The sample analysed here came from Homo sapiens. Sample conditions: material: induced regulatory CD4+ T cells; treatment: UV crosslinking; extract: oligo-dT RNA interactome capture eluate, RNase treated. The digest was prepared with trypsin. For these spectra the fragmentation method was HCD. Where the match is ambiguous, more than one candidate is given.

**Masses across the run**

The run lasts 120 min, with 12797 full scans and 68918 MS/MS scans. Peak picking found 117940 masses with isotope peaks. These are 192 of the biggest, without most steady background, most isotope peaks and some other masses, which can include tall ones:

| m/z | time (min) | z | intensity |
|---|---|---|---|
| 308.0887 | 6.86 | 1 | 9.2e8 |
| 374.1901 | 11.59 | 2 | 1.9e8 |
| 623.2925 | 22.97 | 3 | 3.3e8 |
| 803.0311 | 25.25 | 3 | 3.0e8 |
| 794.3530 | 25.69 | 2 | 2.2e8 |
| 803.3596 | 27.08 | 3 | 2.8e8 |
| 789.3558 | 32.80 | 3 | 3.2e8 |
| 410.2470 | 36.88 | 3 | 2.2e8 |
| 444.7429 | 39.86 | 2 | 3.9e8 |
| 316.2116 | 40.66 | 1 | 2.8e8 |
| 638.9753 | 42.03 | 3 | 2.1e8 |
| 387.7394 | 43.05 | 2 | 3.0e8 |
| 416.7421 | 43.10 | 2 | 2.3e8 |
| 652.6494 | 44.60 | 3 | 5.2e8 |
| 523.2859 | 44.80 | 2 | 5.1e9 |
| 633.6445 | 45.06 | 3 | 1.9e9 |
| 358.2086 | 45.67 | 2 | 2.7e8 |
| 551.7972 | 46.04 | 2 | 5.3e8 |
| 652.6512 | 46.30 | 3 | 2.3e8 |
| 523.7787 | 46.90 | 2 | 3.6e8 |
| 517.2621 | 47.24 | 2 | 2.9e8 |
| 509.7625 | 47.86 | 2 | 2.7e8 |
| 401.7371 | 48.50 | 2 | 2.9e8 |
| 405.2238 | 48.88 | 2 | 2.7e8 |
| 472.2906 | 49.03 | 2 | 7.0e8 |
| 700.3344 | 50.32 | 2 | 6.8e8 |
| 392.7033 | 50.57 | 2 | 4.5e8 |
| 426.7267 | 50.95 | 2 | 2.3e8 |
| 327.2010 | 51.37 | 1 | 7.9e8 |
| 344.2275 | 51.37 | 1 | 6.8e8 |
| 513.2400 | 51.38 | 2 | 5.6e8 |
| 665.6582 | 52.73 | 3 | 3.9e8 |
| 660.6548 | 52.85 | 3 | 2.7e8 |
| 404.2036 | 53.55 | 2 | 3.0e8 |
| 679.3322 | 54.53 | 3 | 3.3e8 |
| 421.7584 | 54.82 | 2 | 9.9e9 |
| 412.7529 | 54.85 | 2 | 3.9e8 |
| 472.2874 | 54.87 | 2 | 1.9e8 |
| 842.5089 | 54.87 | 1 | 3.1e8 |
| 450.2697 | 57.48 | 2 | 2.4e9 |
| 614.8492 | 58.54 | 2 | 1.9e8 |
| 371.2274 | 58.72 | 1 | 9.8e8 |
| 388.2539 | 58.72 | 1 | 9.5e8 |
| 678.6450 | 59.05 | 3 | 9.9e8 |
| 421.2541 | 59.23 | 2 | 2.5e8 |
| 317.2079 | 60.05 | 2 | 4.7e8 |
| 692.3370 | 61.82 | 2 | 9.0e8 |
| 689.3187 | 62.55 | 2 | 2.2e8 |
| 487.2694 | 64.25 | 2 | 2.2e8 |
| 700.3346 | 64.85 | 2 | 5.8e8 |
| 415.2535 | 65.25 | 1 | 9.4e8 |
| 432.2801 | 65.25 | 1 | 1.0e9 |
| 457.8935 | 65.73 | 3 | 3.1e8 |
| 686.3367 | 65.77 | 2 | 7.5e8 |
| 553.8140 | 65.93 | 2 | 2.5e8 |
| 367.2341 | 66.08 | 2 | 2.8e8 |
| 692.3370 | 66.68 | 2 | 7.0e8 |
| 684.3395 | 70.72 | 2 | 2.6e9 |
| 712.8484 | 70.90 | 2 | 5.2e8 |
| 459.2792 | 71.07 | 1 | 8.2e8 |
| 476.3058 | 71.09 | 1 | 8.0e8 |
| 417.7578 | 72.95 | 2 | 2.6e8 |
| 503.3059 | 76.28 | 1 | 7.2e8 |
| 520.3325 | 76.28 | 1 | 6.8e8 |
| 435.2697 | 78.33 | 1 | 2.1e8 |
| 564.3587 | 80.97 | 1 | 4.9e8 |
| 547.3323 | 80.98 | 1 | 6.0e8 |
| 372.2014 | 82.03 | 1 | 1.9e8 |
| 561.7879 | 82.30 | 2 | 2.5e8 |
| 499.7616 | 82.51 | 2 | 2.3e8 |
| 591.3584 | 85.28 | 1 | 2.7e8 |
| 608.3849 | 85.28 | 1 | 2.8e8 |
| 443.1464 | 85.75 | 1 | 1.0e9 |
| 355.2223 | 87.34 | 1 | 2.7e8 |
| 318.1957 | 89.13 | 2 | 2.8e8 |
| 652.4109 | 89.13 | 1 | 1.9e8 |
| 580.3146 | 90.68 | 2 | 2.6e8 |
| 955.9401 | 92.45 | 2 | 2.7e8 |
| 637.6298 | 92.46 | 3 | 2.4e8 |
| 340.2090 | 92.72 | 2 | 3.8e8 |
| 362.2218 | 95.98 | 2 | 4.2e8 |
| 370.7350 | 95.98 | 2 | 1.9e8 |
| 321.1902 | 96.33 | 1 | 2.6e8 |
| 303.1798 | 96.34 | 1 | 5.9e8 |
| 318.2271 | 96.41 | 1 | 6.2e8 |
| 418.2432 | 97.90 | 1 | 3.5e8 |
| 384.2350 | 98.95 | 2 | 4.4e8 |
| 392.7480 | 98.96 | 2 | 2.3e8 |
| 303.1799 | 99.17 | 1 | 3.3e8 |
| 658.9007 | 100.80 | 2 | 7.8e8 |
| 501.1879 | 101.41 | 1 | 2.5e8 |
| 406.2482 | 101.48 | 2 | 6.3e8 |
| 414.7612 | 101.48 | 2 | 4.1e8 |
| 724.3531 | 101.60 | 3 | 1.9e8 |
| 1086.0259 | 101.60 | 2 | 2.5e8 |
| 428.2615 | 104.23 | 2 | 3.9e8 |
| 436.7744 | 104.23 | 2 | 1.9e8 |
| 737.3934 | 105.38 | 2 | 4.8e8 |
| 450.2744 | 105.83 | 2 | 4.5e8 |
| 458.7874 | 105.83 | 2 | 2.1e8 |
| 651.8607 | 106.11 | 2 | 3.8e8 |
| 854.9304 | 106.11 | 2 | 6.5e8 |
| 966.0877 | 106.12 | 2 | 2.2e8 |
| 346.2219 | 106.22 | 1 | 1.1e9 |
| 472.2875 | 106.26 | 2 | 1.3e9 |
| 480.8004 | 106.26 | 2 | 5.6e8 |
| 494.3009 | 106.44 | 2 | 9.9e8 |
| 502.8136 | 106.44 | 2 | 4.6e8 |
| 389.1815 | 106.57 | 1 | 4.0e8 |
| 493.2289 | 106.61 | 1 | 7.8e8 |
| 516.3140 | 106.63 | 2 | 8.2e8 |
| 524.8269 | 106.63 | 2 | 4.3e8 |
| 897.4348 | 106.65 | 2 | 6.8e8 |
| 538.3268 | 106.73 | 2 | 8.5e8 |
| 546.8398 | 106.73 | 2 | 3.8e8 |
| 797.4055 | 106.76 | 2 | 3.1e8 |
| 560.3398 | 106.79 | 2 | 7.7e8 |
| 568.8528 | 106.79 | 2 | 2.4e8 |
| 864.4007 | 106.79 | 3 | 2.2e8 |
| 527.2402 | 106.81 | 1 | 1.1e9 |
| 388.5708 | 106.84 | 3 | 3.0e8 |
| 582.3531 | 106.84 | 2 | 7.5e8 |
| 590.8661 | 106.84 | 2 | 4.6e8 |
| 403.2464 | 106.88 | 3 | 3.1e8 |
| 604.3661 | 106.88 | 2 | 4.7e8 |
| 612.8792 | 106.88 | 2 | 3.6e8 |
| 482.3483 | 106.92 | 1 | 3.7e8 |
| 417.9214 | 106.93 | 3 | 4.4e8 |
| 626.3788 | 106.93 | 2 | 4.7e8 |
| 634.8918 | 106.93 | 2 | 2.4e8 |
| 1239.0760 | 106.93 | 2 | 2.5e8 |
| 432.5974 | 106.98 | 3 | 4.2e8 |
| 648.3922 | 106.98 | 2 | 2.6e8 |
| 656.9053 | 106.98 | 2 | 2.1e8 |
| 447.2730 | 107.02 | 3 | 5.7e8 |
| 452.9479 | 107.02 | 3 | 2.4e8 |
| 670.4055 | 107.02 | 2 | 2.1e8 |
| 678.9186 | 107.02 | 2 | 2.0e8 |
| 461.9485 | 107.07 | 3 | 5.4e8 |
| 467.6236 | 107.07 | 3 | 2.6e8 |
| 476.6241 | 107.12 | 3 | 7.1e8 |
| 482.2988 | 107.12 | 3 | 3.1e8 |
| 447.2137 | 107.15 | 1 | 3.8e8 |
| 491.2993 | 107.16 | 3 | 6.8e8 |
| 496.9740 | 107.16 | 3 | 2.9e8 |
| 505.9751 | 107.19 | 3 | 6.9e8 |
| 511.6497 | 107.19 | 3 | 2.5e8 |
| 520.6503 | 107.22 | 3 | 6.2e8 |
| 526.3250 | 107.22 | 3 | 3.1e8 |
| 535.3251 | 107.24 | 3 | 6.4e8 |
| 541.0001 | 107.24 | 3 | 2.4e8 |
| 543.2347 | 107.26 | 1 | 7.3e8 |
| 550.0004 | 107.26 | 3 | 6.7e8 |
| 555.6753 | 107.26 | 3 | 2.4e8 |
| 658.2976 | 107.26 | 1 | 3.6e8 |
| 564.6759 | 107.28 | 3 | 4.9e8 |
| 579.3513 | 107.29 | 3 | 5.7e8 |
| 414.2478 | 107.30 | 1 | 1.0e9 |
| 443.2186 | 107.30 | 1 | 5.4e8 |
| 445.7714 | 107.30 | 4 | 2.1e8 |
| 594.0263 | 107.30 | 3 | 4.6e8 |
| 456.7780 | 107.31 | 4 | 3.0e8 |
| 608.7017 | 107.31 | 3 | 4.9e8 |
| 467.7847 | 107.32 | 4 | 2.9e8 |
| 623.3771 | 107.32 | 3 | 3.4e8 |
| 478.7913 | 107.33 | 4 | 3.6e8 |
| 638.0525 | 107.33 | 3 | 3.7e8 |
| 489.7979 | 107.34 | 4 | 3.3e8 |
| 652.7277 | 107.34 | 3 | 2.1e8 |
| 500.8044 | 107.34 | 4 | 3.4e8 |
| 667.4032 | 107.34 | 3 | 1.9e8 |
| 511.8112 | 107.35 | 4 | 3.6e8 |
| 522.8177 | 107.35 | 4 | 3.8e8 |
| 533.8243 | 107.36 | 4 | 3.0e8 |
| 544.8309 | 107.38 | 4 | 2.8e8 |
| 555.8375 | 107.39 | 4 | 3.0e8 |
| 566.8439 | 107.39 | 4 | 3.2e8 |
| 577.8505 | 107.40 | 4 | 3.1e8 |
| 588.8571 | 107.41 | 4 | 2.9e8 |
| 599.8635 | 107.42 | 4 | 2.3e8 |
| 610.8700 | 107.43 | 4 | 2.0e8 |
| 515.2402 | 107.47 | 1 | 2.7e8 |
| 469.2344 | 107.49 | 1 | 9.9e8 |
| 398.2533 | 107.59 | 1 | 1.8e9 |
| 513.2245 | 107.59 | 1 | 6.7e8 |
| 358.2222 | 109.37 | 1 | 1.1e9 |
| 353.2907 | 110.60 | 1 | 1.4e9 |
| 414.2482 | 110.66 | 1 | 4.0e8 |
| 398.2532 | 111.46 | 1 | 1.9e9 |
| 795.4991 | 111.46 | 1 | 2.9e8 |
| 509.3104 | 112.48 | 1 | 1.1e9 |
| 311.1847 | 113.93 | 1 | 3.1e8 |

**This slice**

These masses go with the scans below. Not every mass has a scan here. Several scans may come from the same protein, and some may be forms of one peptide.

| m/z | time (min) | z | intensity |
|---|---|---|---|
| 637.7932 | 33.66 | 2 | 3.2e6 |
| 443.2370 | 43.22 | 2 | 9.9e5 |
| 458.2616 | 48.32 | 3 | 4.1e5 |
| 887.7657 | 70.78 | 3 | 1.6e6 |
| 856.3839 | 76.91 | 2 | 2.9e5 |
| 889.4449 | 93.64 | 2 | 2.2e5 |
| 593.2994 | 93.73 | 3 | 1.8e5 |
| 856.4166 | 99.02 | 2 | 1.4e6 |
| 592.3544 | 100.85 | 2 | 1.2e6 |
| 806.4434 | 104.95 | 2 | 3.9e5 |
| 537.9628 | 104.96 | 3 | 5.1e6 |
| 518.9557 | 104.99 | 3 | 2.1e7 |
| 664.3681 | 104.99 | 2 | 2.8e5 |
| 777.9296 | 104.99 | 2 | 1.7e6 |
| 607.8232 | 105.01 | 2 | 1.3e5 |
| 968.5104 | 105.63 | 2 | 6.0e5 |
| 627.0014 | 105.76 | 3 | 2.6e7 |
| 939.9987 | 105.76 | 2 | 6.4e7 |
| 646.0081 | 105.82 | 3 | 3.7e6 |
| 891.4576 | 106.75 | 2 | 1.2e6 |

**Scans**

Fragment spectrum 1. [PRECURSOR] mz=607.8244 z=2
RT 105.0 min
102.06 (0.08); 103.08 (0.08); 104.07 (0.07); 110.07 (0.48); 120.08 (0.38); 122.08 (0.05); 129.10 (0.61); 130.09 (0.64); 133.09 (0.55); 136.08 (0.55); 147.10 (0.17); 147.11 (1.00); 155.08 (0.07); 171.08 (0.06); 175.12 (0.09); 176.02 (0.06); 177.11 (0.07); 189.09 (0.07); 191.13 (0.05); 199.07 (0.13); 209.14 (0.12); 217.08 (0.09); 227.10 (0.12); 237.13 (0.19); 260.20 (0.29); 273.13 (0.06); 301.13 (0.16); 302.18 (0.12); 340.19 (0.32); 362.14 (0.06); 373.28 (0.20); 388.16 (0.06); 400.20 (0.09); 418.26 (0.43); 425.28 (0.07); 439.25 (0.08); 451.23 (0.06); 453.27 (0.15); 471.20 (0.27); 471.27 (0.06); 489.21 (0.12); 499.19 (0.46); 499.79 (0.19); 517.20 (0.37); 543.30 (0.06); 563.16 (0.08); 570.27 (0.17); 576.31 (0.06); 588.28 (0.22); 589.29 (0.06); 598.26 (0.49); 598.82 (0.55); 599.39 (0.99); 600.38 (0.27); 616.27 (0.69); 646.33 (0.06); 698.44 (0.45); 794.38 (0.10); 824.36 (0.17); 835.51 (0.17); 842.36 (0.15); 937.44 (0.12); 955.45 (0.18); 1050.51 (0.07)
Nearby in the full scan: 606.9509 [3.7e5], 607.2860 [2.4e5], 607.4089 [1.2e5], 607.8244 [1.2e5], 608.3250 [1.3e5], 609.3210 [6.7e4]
Peptide call: ESYHVPELIK
Confidence in the match: high
Next best: none close
From: Leucine-rich PPR motif-containing protein, mitochondrial (LRPPRC, P42704)
Labelled peaks:
  102.06 a(1)+
  110.07 immonium H
  129.10 y(1)-H2O+
  130.09 y(1)-NH3+
  136.08 immonium Y
  147.11 y(1)+
  189.09 a(2)+
  199.07 b(2)-H2O+
  209.14 int HV-CO
  217.08 b(2)+
  227.10 int PE
  237.13 int HV
  260.20 y(2)+
  273.13 int YH-CO
  301.13 int YH
  340.19 int PEL
  362.14 b(3)-H2O+
  373.28 y(3)+
  388.16 int SYH
  400.20 int YHV
  418.26 y(7)++
  439.25 int VPEL
  453.27 int PELI
  489.21 a(4)+
  499.19 b(4)-H2O+
  499.79 y(8)++
  517.20 b(4)+
  543.30 y(9)++
  588.28 a(5)+
  598.26 b(5)-H2O+
  598.82 p-H2O++
  616.27 b(5)+
  698.44 y(6)+
  824.36 b(7)-H2O+
  835.51 y(7)+
  842.36 b(7)+
  937.44 b(8)-H2O+
  955.45 b(8)+

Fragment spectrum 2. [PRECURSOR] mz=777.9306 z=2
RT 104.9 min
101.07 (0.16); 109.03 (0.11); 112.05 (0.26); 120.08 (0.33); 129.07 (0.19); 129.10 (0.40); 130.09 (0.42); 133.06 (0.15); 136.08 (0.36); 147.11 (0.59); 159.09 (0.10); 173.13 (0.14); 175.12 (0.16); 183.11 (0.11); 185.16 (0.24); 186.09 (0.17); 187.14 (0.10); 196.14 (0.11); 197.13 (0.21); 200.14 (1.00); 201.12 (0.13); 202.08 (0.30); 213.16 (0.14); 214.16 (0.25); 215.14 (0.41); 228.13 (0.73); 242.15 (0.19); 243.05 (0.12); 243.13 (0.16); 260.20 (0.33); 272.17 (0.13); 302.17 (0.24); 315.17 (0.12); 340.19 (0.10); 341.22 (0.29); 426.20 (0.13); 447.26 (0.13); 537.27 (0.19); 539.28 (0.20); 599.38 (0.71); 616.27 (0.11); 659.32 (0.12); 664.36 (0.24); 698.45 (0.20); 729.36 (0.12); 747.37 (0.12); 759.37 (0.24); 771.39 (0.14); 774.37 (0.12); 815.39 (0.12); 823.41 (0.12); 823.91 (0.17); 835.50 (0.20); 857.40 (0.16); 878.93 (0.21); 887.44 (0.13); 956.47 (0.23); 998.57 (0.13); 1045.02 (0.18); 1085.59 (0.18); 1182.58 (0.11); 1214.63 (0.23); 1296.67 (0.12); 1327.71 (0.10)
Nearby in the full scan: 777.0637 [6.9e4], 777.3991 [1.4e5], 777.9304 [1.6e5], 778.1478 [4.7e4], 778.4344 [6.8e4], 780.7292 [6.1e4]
Compared with scan 1, the neutral mass is about 340.21 Da heavier. The two peak together, so the shorter may have broken off the longer in the ion source. The peaks in common include that scan's y(1)+, y(2)+, y(6)+ and y(7)+. Shifted by that mass: that scan's b(4)+ to 857.40 (b(7)+ here), b(5)+ to 956.47 (b(8)+ here), b(7)+ to 1182.58 (b(10)+ here).
Peptide call: NLLESYHVPELIK
Confidence in the match: high
Next best: none close
From: Leucine-rich PPR motif-containing protein, mitochondrial (LRPPRC, P42704)
Labelled peaks:
  129.10 y(1)-H2O+
  130.09 y(1)-NH3+
  136.08 immonium Y
  147.11 y(1)+
  197.13 int VP
  200.14 a(2)+
  215.14 int LE-CO
  228.13 b(2)+
  243.13 int LE
  260.20 y(2)+
  340.19 int PEL
  341.22 b(3)+
  539.28 b(5)-H2O+
  599.38 y(5)+
  664.36 y(11)++
  698.45 y(6)+
  835.50 y(7)+
  857.40 b(7)+
  956.47 b(8)+
  998.57 y(8)+
  1085.59 y(9)+
  1182.58 b(10)+
  1214.63 y(10)+
  1327.71 y(11)+

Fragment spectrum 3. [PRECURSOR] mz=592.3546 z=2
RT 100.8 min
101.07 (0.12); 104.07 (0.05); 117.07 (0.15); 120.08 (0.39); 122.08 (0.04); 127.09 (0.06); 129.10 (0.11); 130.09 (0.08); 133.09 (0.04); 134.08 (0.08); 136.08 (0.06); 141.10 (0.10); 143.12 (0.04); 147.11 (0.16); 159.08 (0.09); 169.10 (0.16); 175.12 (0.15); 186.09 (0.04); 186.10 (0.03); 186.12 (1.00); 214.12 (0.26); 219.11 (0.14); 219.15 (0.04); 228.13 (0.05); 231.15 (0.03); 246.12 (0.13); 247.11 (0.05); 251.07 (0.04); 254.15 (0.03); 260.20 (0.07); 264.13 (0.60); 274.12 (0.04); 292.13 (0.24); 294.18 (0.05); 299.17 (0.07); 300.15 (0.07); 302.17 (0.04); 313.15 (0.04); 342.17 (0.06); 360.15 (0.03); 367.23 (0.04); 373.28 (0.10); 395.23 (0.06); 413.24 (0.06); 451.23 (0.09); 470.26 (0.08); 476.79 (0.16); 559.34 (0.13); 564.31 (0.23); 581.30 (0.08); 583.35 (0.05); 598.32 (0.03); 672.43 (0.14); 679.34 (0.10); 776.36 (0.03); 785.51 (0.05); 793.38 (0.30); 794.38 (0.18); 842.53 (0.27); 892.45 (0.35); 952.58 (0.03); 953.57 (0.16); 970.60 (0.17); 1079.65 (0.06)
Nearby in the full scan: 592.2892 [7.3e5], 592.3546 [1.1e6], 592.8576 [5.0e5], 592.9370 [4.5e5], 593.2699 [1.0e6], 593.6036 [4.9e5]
Peptide call: NVQGIIE(+57.02)ILK
Confidence in the match: fairly high
Next best: none close
From: Leucine-rich PPR motif-containing protein, mitochondrial (LRPPRC, P42704)
Labelled peaks:
  101.07 immonium Q
  129.10 y(1)-H2O+
  130.09 y(1)-NH3+
  147.11 y(1)+
  186.12 a(2)+
  214.12 b(2)+
  260.20 y(2)+
  299.17 int QGI
  342.17 b(3)+
  373.28 y(3)+
  395.23 int IIE(+57.02)-H2O
  413.24 int IIE(+57.02)
  470.26 int GIIE(+57.02)
  476.79 y(8)-H2O++
  559.34 y(4)+
  583.35 p-H2O++
  672.43 y(5)+
  785.51 y(6)+
  842.53 y(7)+
  952.58 y(8)-H2O+
  953.57 y(8)-NH3+
  970.60 y(8)+

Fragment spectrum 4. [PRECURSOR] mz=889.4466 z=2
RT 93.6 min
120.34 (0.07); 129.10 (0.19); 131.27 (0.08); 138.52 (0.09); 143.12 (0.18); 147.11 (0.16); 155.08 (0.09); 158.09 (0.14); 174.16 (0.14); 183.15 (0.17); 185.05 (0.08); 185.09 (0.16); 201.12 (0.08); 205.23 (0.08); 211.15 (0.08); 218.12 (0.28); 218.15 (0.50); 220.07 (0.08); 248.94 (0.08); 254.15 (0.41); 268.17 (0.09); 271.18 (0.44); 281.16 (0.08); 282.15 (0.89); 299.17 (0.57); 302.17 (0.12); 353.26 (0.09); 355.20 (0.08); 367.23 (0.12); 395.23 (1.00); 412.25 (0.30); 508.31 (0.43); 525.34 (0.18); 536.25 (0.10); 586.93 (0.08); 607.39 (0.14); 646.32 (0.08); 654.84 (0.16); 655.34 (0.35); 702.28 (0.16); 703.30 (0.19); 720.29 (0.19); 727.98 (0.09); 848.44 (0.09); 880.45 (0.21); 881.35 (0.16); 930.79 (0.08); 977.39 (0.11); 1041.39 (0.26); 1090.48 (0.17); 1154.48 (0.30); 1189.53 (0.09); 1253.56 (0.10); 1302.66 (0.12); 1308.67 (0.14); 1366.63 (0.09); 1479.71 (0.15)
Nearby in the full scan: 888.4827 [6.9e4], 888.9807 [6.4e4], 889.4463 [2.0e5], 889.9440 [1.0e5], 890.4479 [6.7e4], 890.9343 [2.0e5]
Peptide call: unidentified

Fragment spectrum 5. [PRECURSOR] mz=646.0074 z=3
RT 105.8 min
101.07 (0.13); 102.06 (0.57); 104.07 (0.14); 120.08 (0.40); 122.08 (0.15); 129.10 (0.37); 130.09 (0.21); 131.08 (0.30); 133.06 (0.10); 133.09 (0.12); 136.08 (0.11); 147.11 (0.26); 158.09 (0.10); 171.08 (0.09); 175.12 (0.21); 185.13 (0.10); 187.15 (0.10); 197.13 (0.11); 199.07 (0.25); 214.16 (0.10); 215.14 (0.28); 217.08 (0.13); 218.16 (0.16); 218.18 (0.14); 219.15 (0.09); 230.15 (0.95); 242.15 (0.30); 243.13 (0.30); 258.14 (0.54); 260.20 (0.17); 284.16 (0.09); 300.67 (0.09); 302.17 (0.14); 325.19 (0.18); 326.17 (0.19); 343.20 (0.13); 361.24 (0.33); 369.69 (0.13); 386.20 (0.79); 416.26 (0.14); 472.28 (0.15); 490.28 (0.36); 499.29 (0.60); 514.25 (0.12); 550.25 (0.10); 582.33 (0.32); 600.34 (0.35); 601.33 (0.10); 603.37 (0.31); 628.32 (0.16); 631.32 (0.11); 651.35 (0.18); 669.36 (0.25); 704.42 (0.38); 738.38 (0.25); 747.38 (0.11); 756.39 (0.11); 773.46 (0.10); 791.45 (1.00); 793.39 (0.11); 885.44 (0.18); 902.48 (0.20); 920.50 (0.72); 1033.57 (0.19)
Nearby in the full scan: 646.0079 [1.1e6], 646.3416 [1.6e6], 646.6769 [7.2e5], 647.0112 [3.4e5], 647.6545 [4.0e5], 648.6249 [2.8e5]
Peptide call: (+57.02)-TVQLTSSELESTLETLK
Confidence in the match: medium
Next best: none close
From: Leucine-rich PPR motif-containing protein, mitochondrial (LRPPRC, P42704), if the peptide is right
Labelled peaks:
  101.07 immonium Q
  102.06 immonium E
  129.10 y(1)-H2O+
  130.09 y(1)-NH3+
  131.08 a(1)+
  147.11 y(1)+
  187.15 int LT-CO
  197.13 int LT-H2O
  199.07 int SE-H2O
  214.16 int QL-CO
  215.14 int LT
  217.08 int SE
  230.15 a(2)+
  242.15 int QL
  243.13 int EL
  258.14 b(2)+
  260.20 y(2)+
  284.16 int LTS-H2O
  302.17 int LTS
  325.19 int QLT-H2O
  343.20 int QLT
  361.24 y(3)+
  386.20 b(3)+
  472.28 y(4)-H2O+
  490.28 y(4)+
  499.29 b(4)+
  582.33 b(5)-H2O+
  600.34 b(5)+
  603.37 y(5)+
  669.36 b(6)-H2O+
  704.42 y(6)+
  756.39 b(7)-H2O+
  791.45 y(7)+
  885.44 b(8)-H2O+
  902.48 y(8)-H2O+
  920.50 y(8)+
  1033.57 y(9)+

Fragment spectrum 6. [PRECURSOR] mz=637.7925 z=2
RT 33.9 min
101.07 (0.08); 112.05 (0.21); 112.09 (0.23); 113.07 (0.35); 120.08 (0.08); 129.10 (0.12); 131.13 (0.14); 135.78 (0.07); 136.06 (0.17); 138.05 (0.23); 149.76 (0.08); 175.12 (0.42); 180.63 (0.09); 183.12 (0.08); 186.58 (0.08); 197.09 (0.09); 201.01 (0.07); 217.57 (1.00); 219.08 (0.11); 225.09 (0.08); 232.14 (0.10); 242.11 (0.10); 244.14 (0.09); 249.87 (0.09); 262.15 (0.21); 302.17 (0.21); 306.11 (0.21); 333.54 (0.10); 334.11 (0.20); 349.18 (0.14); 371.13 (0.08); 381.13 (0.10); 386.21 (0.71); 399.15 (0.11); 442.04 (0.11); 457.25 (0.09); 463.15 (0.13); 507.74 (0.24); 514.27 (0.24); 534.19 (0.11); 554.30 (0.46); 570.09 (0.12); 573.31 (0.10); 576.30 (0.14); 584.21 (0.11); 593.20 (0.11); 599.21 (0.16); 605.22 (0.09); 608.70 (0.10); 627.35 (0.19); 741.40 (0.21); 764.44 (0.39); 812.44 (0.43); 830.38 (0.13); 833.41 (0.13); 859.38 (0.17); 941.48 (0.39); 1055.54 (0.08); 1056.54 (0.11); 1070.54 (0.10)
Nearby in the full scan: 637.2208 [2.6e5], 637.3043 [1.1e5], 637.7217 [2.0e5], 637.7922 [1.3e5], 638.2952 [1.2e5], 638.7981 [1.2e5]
Peptide call: (+57.02)-M(+15.99)EEANIQPNR
Confidence in the match: medium
Next best: M(+15.99)E(+57.02)EANIQPNR, very low
The fragments leave the site open.
From: Leucine-rich PPR motif-containing protein, mitochondrial (LRPPRC, P42704), if the peptide is right
Labelled peaks (best match):
  101.07 immonium Q
  112.09 immonium R-NH3
  175.12 y(1)+
  306.11 a(2)+
  334.11 b(2)+
  386.21 y(3)+
  399.15 b(3)-CH4SO+
  463.15 b(3)+
  514.27 y(4)+
  534.19 b(4)+
  627.35 y(5)+
  741.40 y(6)+
  812.44 y(7)+
  941.48 y(8)+

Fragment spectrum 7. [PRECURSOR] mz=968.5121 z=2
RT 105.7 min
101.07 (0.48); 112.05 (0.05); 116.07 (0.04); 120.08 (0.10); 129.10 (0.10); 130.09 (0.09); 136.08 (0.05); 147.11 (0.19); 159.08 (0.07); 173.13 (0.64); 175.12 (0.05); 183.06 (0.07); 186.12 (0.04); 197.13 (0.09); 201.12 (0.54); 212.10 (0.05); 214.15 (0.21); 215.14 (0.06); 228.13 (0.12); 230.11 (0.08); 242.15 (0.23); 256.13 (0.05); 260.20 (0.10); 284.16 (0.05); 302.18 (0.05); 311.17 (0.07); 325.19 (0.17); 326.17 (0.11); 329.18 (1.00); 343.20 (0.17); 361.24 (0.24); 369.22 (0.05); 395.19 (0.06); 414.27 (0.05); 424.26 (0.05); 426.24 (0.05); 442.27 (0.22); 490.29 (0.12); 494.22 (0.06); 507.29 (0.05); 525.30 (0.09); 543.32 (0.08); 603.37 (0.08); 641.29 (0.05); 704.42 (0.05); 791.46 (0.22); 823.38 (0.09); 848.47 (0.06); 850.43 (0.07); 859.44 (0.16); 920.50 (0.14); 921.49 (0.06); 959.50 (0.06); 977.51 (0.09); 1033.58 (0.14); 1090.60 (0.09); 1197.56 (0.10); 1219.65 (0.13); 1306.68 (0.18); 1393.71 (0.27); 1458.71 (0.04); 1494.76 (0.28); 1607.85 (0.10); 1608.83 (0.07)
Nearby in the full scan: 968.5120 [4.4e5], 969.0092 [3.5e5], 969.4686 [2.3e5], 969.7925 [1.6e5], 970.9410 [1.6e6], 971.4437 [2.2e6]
Peptide call: TVQLTSSE(+57.02)LESTLETLK
Confidence in the match: low
Next best: TVQLTSSELE(+57.02)STLETLK, very low
The fragments leave the site open.
From: Leucine-rich PPR motif-containing protein, mitochondrial (LRPPRC, P42704), if the peptide is right
Labelled peaks (best match):
  101.07 immonium Q
  129.10 y(1)-H2O+
  130.09 y(1)-NH3+
  147.11 y(1)+
  173.13 a(2)+
  197.13 int LT-H2O
  201.12 b(2)+
  214.15 int QL-CO
  215.14 int LT
  228.13 int VQ
  242.15 int QL
  260.20 y(2)+
  311.17 b(3)-H2O+
  325.19 int QLT-H2O
  329.18 b(3)+
  343.20 int QLT
  361.24 y(3)+
  414.27 a(4)+
  424.26 b(4)-H2O+
  442.27 b(4)+
  490.29 y(4)+
  525.30 b(5)-H2O+
  543.32 b(5)+
  603.37 y(5)+
  704.42 y(6)+
  791.46 y(7)+
  859.44 y(15)-H2O++
  920.50 y(8)+
  959.50 p-H2O++
  1033.58 y(9)+
  1219.65 y(10)+
  1306.68 y(11)+
  1393.71 y(12)+
  1494.76 y(13)+
  1607.85 y(14)+

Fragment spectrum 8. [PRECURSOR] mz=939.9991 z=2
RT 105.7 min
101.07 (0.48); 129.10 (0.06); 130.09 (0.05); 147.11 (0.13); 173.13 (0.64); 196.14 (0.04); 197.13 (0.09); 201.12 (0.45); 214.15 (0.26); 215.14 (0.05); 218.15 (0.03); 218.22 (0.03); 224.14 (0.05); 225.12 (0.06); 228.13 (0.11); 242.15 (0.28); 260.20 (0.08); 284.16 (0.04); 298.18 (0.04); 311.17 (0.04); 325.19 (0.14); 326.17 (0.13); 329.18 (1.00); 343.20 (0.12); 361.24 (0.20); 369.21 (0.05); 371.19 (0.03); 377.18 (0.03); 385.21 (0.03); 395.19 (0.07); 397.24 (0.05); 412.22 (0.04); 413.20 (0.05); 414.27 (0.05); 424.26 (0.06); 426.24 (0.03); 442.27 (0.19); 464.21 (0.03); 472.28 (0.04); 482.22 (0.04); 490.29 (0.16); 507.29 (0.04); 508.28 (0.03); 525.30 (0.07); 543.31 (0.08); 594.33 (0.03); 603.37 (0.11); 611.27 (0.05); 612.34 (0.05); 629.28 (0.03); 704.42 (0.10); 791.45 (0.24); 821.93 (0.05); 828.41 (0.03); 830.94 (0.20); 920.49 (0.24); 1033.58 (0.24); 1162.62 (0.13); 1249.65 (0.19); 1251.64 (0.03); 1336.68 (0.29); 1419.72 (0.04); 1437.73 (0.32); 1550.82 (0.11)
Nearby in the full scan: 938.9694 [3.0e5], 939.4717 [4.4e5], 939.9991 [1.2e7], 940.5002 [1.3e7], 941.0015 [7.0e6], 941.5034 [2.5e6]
Peptide call: TVQLTSSELESTLETLK
Confidence in the match: high
Next best: none close
From: Leucine-rich PPR motif-containing protein, mitochondrial (LRPPRC, P42704)
Labelled peaks:
  101.07 immonium Q
  129.10 y(1)-H2O+
  130.09 y(1)-NH3+
  147.11 y(1)+
  173.13 a(2)+
  197.13 int LT-H2O
  201.12 b(2)+
  214.15 int QL-CO
  215.14 int LT
  228.13 int VQ
  242.15 int QL
  260.20 y(2)+
  311.17 b(3)-H2O+
  325.19 int QLT-H2O
  329.18 b(3)+
  343.20 int QLT
  361.24 y(3)+
  414.27 a(4)+
  424.26 b(4)-H2O+
  442.27 b(4)+
  472.28 y(4)-H2O+
  490.29 y(4)+
  525.30 b(5)-H2O+
  543.31 b(5)+
  603.37 y(5)+
  612.34 b(6)-H2O+
  704.42 y(6)+
  791.45 y(7)+
  828.41 b(8)-H2O+
  830.94 y(15)-H2O++
  920.49 y(8)+
  1033.58 y(9)+
  1162.62 y(10)+
  1249.65 y(11)+
  1336.68 y(12)+
  1419.72 y(13)-H2O+
  1437.73 y(13)+
  1550.82 y(14)+

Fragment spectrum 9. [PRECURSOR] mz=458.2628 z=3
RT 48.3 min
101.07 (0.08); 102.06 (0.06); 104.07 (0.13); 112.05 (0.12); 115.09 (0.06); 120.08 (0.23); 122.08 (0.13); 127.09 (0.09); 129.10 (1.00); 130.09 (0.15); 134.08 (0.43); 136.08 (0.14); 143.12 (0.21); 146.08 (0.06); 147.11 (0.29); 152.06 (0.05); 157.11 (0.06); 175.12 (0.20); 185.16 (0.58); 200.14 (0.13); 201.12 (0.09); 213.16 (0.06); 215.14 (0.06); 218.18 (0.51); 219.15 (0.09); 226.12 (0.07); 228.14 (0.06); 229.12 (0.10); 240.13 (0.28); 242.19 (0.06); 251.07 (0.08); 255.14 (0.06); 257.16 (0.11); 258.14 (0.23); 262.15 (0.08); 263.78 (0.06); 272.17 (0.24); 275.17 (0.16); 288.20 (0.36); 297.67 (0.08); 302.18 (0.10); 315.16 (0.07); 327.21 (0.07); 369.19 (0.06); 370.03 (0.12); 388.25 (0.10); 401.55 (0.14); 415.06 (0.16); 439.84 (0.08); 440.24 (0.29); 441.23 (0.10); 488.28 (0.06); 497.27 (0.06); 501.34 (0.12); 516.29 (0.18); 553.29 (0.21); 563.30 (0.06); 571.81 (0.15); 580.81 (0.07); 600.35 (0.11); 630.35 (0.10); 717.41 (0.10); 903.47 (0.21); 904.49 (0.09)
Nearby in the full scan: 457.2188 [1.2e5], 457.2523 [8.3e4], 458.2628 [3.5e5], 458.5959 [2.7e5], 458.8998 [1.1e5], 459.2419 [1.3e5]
Peptide call: LVEKGETDLIQK
Confidence in the match: high
Next best: none close
From: Leucine-rich PPR motif-containing protein, mitochondrial (LRPPRC, P42704)
Labelled peaks:
  101.07 immonium Q
  102.06 immonium E
  129.10 y(1)-H2O+
  130.09 y(1)-NH3+
  147.11 y(1)+
  185.16 a(2)+
  213.16 b(2)+
  257.16 y(2)-H2O+
  258.14 y(2)-NH3+
  275.17 y(2)+
  315.16 int EKG
  388.25 y(3)+
  501.34 y(4)+
  516.29 y(9)++
  571.81 y(10)-H2O++
  580.81 y(10)++
  630.35 y(11)++
  717.41 y(6)+
  903.47 y(8)+

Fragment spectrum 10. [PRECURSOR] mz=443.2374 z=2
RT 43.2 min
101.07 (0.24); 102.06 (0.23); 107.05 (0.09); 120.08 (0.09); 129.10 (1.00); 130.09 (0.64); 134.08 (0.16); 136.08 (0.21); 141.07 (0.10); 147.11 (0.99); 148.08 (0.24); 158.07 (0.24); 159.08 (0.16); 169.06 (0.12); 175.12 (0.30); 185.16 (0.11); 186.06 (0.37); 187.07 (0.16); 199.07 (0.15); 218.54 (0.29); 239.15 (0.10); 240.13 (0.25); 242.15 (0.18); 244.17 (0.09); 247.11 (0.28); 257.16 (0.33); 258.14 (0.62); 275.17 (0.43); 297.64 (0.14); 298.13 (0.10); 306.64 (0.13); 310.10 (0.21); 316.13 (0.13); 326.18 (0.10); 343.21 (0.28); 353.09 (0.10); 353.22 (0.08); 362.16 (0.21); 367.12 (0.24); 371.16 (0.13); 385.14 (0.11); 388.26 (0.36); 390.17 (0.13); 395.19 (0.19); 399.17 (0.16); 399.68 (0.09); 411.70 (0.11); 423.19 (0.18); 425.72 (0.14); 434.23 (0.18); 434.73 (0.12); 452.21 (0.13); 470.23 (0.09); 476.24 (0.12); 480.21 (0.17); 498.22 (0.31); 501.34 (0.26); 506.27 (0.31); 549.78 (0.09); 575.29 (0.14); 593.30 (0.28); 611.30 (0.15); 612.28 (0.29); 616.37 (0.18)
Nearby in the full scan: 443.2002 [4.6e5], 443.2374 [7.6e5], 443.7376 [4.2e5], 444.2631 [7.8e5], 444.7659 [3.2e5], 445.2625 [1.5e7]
Compared with scan 9, this peptide measures about 487.31 Da lighter. The peaks in common include that scan's y(1)+, y(2)+, y(3)+ and y(4)+.
Peptide call: GET(-18.01)DLIQK
Confidence in the match: low
Next best: GE(-18.01)TDLIQK, very low
The fragments leave the site open.
From: Leucine-rich PPR motif-containing protein, mitochondrial (LRPPRC, P42704)
Labelled peaks (best match):
  101.07 immonium Q
  102.06 immonium E
  129.10 y(1)-H2O+
  130.09 y(1)-NH3+
  147.11 y(1)+
  159.08 a(2)+
  169.06 b(2)-H2O+
  187.07 b(2)+
  257.16 y(2)-H2O+
  258.14 y(2)-NH3+
  275.17 y(2)+
  367.12 b(4)-H2O+
  385.14 b(4)+
  388.26 y(3)+
  434.23 p-H2O++
  434.73 p-NH3++
  470.23 a(5)+
  480.21 b(5)-H2O+
  498.22 b(5)+
  501.34 y(4)+
  611.30 b(6)+
  616.37 y(5)+

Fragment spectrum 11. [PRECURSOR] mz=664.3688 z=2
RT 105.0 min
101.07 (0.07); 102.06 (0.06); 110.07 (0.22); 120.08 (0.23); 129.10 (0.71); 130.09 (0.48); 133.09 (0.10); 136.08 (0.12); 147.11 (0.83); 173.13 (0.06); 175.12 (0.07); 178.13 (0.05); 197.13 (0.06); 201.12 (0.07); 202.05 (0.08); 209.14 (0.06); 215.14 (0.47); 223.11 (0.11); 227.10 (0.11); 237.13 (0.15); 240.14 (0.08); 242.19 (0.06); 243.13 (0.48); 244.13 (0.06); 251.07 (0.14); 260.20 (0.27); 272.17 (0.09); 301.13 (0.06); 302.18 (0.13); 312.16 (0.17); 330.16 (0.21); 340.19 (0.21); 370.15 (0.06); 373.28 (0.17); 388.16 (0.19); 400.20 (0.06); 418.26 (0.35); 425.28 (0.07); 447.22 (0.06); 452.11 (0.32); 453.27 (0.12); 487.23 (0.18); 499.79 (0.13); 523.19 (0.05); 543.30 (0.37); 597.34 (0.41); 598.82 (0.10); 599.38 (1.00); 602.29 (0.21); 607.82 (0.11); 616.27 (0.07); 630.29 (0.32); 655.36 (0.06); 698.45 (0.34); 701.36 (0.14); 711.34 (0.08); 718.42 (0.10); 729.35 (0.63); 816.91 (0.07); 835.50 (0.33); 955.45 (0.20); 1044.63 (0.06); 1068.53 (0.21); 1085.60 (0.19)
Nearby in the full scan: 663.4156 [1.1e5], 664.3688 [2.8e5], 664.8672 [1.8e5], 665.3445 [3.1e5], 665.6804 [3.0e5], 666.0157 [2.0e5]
Compared with scan 1, the neutral mass is about 113.09 Da heavier. The two peak together, so the shorter may have broken off the longer in the ion source. Recurring here: scan 1's y(1)+, y(2)+, y(3)+, y(6)+, y(7)+, y(7)++, y(8)++ and y(9)++. Shifted by that mass: that scan's b(2)+ to 330.16 (b(3)+ here), b(4)+ to 630.29 (b(5)+ here), b(5)+ to 729.35 (b(6)+ here), b(7)+ to 955.45 (b(8)+ here), b(8)+ to 1068.53 (b(9)+ here).
Peptide call: LESYHVPELIK
Confidence in the match: high
Next best: none close
From: Leucine-rich PPR motif-containing protein, mitochondrial (LRPPRC, P42704)
Labelled peaks:
  102.06 immonium E
  110.07 immonium H
  129.10 y(1)-H2O+
  130.09 y(1)-NH3+
  136.08 immonium Y
  147.11 y(1)+
  197.13 int VP
  209.14 int HV-CO
  215.14 a(2)+
  227.10 int PE
  237.13 int HV
  242.19 y(2)-H2O+
  243.13 b(2)+
  260.20 y(2)+
  301.13 int YH
  312.16 b(3)-H2O+
  330.16 b(3)+
  340.19 int PEL
  370.15 int SYH-H2O
  373.28 y(3)+
  388.16 int SYH
  400.20 int YHV
  418.26 y(7)++
  453.27 int PELI
  487.23 int SYHV
  499.79 y(8)++
  543.30 y(9)++
  598.82 y(10)-H2O++
  599.38 y(5)+
  602.29 a(5)+
  607.82 y(10)++
  630.29 b(5)+
  655.36 p-H2O++
  698.45 y(6)+
  701.36 a(6)+
  711.34 b(6)-H2O+
  729.35 b(6)+
  835.50 y(7)+
  955.45 b(8)+
  1068.53 b(9)+
  1085.60 y(9)+

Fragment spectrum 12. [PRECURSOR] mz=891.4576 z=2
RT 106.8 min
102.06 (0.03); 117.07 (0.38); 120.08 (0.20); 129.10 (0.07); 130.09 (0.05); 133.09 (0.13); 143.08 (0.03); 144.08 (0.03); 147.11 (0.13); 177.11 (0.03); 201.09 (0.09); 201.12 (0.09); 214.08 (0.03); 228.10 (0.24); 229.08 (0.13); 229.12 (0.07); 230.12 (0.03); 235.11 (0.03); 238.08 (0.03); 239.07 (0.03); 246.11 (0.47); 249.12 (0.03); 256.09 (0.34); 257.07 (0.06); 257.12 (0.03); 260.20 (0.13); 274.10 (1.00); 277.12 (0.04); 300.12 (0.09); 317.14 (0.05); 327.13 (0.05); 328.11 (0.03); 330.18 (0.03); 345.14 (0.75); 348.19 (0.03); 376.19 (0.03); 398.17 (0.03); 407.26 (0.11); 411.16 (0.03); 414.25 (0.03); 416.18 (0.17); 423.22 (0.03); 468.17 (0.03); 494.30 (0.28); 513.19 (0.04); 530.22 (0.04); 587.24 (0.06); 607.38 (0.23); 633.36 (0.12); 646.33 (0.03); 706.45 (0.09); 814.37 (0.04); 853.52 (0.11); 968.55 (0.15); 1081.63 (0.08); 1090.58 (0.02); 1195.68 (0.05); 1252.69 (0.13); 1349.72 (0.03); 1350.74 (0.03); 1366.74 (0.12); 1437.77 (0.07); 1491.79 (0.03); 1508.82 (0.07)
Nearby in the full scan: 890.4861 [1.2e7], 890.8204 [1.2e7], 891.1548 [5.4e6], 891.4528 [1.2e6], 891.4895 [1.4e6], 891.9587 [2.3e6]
Peptide call: (+57.02)-SEAANGNLDFVLSFLK
Confidence in the match: very low
Next best: SE(+57.02)AANGNLDFVLSFLK, very low
The fragments leave the site open.
From: Leucine-rich PPR motif-containing protein, mitochondrial (LRPPRC, P42704), if the peptide is right
Labelled peaks (best match):
  102.06 immonium E
  117.07 a(1)+
  120.08 immonium F
  129.10 y(1)-H2O+
  130.09 y(1)-NH3+
  143.08 int AA
  147.11 y(1)+
  201.09 int EA
  201.12 int LS
  229.12 int LD
  235.11 int SF
  246.11 a(2)+
  256.09 b(2)-H2O+
  257.12 int AAN
  260.20 y(2)+
  274.10 b(2)+
  317.14 a(3)+
  327.13 b(3)-H2O+
  330.18 int LSF-H2O
  345.14 b(3)+
  348.19 int LSF
  376.19 int LDF
  398.17 b(4)-H2O+
  407.26 y(3)+
  416.18 b(4)+
  494.30 y(4)+
  513.19 b(5)-NH3+
  530.22 b(5)+
  587.24 b(6)+
  607.38 y(5)+
  706.45 y(6)+
  814.37 b(8)+
  853.52 y(7)+
  968.55 y(8)+
  1081.63 y(9)+
  1195.68 y(10)+
  1252.69 y(11)+
  1349.72 y(12)-NH3+
  1366.74 y(12)+
  1437.77 y(13)+
  1491.79 y(14)-NH3+
  1508.82 y(14)+

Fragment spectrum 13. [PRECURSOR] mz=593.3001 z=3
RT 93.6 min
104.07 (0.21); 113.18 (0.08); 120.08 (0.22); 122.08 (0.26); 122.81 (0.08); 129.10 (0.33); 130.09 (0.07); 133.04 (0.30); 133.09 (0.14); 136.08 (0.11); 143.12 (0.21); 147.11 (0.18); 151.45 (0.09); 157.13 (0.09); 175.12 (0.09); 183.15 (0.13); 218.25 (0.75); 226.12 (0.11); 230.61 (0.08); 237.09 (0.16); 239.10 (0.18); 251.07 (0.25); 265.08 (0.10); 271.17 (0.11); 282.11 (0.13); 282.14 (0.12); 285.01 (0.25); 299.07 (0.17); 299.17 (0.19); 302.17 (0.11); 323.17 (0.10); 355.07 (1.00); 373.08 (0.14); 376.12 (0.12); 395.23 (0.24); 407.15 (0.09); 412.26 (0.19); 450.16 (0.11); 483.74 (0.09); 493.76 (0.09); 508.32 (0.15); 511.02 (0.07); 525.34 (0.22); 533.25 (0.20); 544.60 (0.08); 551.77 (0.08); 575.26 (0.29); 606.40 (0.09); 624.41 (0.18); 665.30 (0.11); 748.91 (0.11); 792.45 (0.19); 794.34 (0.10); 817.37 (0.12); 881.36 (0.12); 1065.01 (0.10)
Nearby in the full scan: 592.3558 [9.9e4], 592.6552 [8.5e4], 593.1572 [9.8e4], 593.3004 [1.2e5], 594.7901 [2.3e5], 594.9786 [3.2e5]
Peptide call: (+57.02)-QLILVLC(+57.02)SEENM(+15.99)QK
Confidence in the match: medium
Next best: none close
From: Leucine-rich PPR motif-containing protein, mitochondrial (LRPPRC, P42704), if the peptide is right
Labelled peaks:
  129.10 y(1)-H2O+
  130.09 y(1)-NH3+
  133.04 immonium C(cam)
  147.11 y(1)+
  271.17 a(2)+
  282.14 b(2)-NH3+
  299.17 b(2)+
  395.23 b(3)-NH3+
  412.26 b(3)+
  508.32 b(4)-NH3+
  525.34 b(4)+
  606.40 b(5)-H2O+
  624.41 b(5)+
  665.30 y(5)+
  794.34 y(6)+
  817.37 y(7)-CH4SO+
  881.36 y(7)+

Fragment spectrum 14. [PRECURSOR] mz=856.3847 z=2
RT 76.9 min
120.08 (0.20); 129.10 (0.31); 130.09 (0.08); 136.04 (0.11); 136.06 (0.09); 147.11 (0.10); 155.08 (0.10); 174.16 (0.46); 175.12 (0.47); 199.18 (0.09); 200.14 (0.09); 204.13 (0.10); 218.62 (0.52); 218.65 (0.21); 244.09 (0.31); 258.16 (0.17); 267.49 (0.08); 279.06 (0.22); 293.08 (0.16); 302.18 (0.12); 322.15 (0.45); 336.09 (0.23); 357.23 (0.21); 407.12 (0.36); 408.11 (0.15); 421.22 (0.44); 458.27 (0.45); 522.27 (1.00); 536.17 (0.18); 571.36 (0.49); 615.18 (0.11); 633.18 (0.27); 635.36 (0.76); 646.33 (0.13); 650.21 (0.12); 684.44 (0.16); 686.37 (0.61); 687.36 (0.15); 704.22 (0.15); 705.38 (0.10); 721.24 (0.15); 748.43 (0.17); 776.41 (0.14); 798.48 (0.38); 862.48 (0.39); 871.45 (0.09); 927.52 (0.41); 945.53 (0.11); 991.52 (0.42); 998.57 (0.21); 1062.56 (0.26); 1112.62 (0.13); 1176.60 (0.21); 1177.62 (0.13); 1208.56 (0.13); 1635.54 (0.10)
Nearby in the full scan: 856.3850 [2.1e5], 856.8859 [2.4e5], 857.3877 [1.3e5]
Peptide call: AGDM(+31.99)ENAENILTVM(+15.99)R
Confidence in the match: fairly high
Next best: none close
From: Leucine-rich PPR motif-containing protein, mitochondrial (LRPPRC, P42704)
Labelled peaks:
  175.12 y(1)+
  244.09 b(3)+
  258.16 y(2)-CH4SO+
  279.06 int DM(+31.99)
  293.08 int M(+31.99)E
  322.15 y(2)+
  336.09 int GDM(+31.99)
  357.23 y(3)-CH4SO+
  407.12 b(4)+
  421.22 y(3)+
  458.27 y(4)-CH4SO+
  522.27 y(4)+
  536.17 b(5)+
  571.36 y(5)-CH4SO+
  633.18 b(6)-NH3+
  635.36 y(5)+
  650.21 b(6)+
  684.44 y(6)-CH4SO+
  704.22 b(7)-NH3+
  721.24 b(7)+
  748.43 y(6)+
  798.48 y(7)-CH4SO+
  862.48 y(7)+
  927.52 y(8)-CH4SO+
  991.52 y(8)+
  1062.56 y(9)+
  1176.60 y(10)+

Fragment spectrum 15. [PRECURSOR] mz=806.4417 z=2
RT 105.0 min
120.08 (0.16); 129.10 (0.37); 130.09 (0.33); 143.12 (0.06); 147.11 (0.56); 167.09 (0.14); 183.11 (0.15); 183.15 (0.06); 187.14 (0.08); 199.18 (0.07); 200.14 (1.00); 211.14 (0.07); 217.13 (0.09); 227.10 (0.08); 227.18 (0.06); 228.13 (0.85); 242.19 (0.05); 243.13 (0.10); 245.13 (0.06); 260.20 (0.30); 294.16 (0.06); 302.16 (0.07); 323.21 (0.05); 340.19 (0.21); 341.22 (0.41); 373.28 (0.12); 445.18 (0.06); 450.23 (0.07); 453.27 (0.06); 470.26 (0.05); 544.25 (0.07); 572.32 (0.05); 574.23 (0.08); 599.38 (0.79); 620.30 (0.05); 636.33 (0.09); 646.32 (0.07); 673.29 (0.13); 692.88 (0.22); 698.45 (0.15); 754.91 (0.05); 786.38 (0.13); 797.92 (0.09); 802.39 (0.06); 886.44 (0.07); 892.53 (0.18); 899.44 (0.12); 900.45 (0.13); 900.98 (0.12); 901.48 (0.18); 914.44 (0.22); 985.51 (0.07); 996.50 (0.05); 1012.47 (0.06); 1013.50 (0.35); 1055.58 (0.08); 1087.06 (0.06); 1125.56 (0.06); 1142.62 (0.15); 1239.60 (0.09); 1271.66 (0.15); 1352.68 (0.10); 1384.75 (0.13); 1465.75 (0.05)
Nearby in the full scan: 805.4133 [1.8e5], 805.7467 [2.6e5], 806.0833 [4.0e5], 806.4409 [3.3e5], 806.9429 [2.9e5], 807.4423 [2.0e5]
Compared with scan 2, the neutral mass is about 57.02 Da heavier. The peaks in common include that scan's b(2)+, b(3)+, y(1)+, y(2)+, y(5)+ and y(6)+. Shifted by that mass: scan 2's b(7)+ to 914.44, b(8)+ to 1013.50, b(10)+ to 1239.60, y(7)+ to 892.53, y(8)+ to 1055.58.
Peptide call: NLLESYH(+57.02)VPELIK
Confidence in the match: fairly high
Next best: none close
From: Leucine-rich PPR motif-containing protein, mitochondrial (LRPPRC, P42704)
Labelled peaks:
  129.10 y(1)-H2O+
  130.09 y(1)-NH3+
  147.11 y(1)+
  199.18 int LL-CO
  200.14 a(2)+
  227.10 int PE
  227.18 int LL
  228.13 b(2)+
  242.19 y(2)-H2O+
  243.13 int LE
  260.20 y(2)+
  294.16 int H(+57.02)V
  323.21 b(3)-H2O+
  340.19 int PEL
  341.22 b(3)+
  373.28 y(3)+
  445.18 int SYH(+57.02)
  453.27 int PELI
  470.26 b(4)+
  544.25 int SYH(+57.02)V
  574.23 int ESYH(+57.02)
  599.38 y(5)+
  620.30 b(10)++
  636.33 y(10)++
  692.88 y(11)++
  698.45 y(6)+
  797.92 p-NH3++
  886.44 a(7)+
  892.53 y(7)+
  914.44 b(7)+
  985.51 a(8)+
  1013.50 b(8)+
  1055.58 y(8)+
  1142.62 y(9)+
  1239.60 b(10)+
  1271.66 y(10)+
  1352.68 b(11)+
  1384.75 y(11)+
  1465.75 b(12)+

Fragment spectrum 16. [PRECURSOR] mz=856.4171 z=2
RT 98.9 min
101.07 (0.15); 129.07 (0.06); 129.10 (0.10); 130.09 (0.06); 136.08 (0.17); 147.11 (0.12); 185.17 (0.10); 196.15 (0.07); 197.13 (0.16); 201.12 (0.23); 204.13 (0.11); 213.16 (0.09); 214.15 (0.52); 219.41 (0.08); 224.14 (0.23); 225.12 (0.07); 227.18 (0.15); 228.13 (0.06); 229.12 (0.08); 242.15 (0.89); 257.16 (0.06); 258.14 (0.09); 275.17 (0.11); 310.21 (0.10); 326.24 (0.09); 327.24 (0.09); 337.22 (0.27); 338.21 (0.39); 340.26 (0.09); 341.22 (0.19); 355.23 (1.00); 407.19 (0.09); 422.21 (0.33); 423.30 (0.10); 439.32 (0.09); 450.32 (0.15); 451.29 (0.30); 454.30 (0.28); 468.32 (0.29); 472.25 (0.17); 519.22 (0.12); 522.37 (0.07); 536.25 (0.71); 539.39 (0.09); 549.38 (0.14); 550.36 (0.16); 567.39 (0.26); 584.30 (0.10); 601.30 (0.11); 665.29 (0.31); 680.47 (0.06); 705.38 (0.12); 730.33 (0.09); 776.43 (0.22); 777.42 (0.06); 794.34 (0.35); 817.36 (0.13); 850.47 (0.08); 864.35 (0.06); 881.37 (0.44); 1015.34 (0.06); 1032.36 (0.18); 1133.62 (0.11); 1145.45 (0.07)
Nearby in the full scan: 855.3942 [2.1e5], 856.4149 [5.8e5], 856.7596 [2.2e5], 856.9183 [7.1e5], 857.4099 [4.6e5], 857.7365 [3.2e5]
Peptide call: QLILVLC(+47.98)SEENM(+15.99)QK
Confidence in the match: fairly high
Next best: none close
From: Leucine-rich PPR motif-containing protein, mitochondrial (LRPPRC, P42704)
Labelled peaks:
  101.07 a(1)+
  129.10 y(1)-H2O+
  130.09 y(1)-NH3+
  147.11 y(1)+
  185.17 int LV-CO
  213.16 int LV
  214.15 a(2)+
  224.14 b(2)-H2O+
  225.12 b(2)-NH3+
  227.18 int LI
  242.15 b(2)+
  257.16 y(2)-H2O+
  258.14 y(2)-NH3+
  275.17 y(2)+
  326.24 int ILV
  327.24 a(3)+
  337.22 b(3)-H2O+
  338.21 b(3)-NH3+
  340.26 int LIL
  355.23 b(3)+
  422.21 y(3)+
  451.29 b(4)-NH3+
  468.32 b(4)+
  472.25 y(4)-CH4SO+
  519.22 y(4)-NH3+
  536.25 y(4)+
  539.39 a(5)+
  549.38 b(5)-H2O+
  550.36 b(5)-NH3+
  567.39 b(5)+
  601.30 y(5)-CH4SO+
  665.29 y(5)+
  680.47 b(6)+
  730.33 y(6)-CH4SO+
  794.34 y(6)+
  864.35 y(7)-NH3+
  881.37 y(7)+
  1015.34 y(8)-NH3+
  1032.36 y(8)+
  1145.45 y(9)+

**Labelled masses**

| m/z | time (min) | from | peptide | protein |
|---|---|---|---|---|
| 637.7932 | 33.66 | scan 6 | (+57.02)-M(+15.99)EEANIQPNR (uncertain) | LRPPRC, if the peptide is right |
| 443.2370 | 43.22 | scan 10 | GET(-18.01)DLIQK (site uncertain) | LRPPRC |
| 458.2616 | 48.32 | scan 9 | LVEKGETDLIQK | LRPPRC |
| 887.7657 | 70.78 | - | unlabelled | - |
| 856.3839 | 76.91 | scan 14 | AGDM(+31.99)ENAENILTVM(+15.99)R | LRPPRC |
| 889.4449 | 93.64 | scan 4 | unlabelled | - |
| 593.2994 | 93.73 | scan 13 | (+57.02)-QLILVLC(+57.02)SEENM(+15.99)QK (uncertain) | LRPPRC, if the peptide is right |
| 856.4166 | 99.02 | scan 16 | QLILVLC(+47.98)SEENM(+15.99)QK | LRPPRC |
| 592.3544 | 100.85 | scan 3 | NVQGIIE(+57.02)ILK | LRPPRC |
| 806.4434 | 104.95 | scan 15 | NLLESYH(+57.02)VPELIK | LRPPRC |
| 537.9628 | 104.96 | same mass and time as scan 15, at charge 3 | NLLESYH(+57.02)VPELIK | LRPPRC |
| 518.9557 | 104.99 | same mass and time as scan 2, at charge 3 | NLLESYHVPELIK | LRPPRC |
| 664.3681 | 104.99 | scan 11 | LESYHVPELIK | LRPPRC |
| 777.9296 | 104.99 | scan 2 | NLLESYHVPELIK | LRPPRC |
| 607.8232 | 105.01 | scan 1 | ESYHVPELIK | LRPPRC |
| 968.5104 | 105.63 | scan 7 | TVQLTSSE(+57.02)LESTLETLK (uncertain) | LRPPRC, if the peptide is right |
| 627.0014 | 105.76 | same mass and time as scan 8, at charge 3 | TVQLTSSELESTLETLK | LRPPRC |
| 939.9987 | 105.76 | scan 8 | TVQLTSSELESTLETLK | LRPPRC |
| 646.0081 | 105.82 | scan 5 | (+57.02)-TVQLTSSELESTLETLK (uncertain) | LRPPRC, if the peptide is right |
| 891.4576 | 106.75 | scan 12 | (+57.02)-SEAANGNLDFVLSFLK (only a guess) | LRPPRC, if the peptide is right |

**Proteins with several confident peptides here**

- Scans 1, 2, 3, 8, 9, 10, 11, 14, 15 and 16: 9 peptides of Leucine-rich PPR motif-containing protein, mitochondrial (LRPPRC, P42704). These scans cover residues 245-259, 454-463, 628-640, 656-672, 684-697 and 865-876 of its 1394 residues. Scans 5, 6, 7, 12 and 13 may belong here too.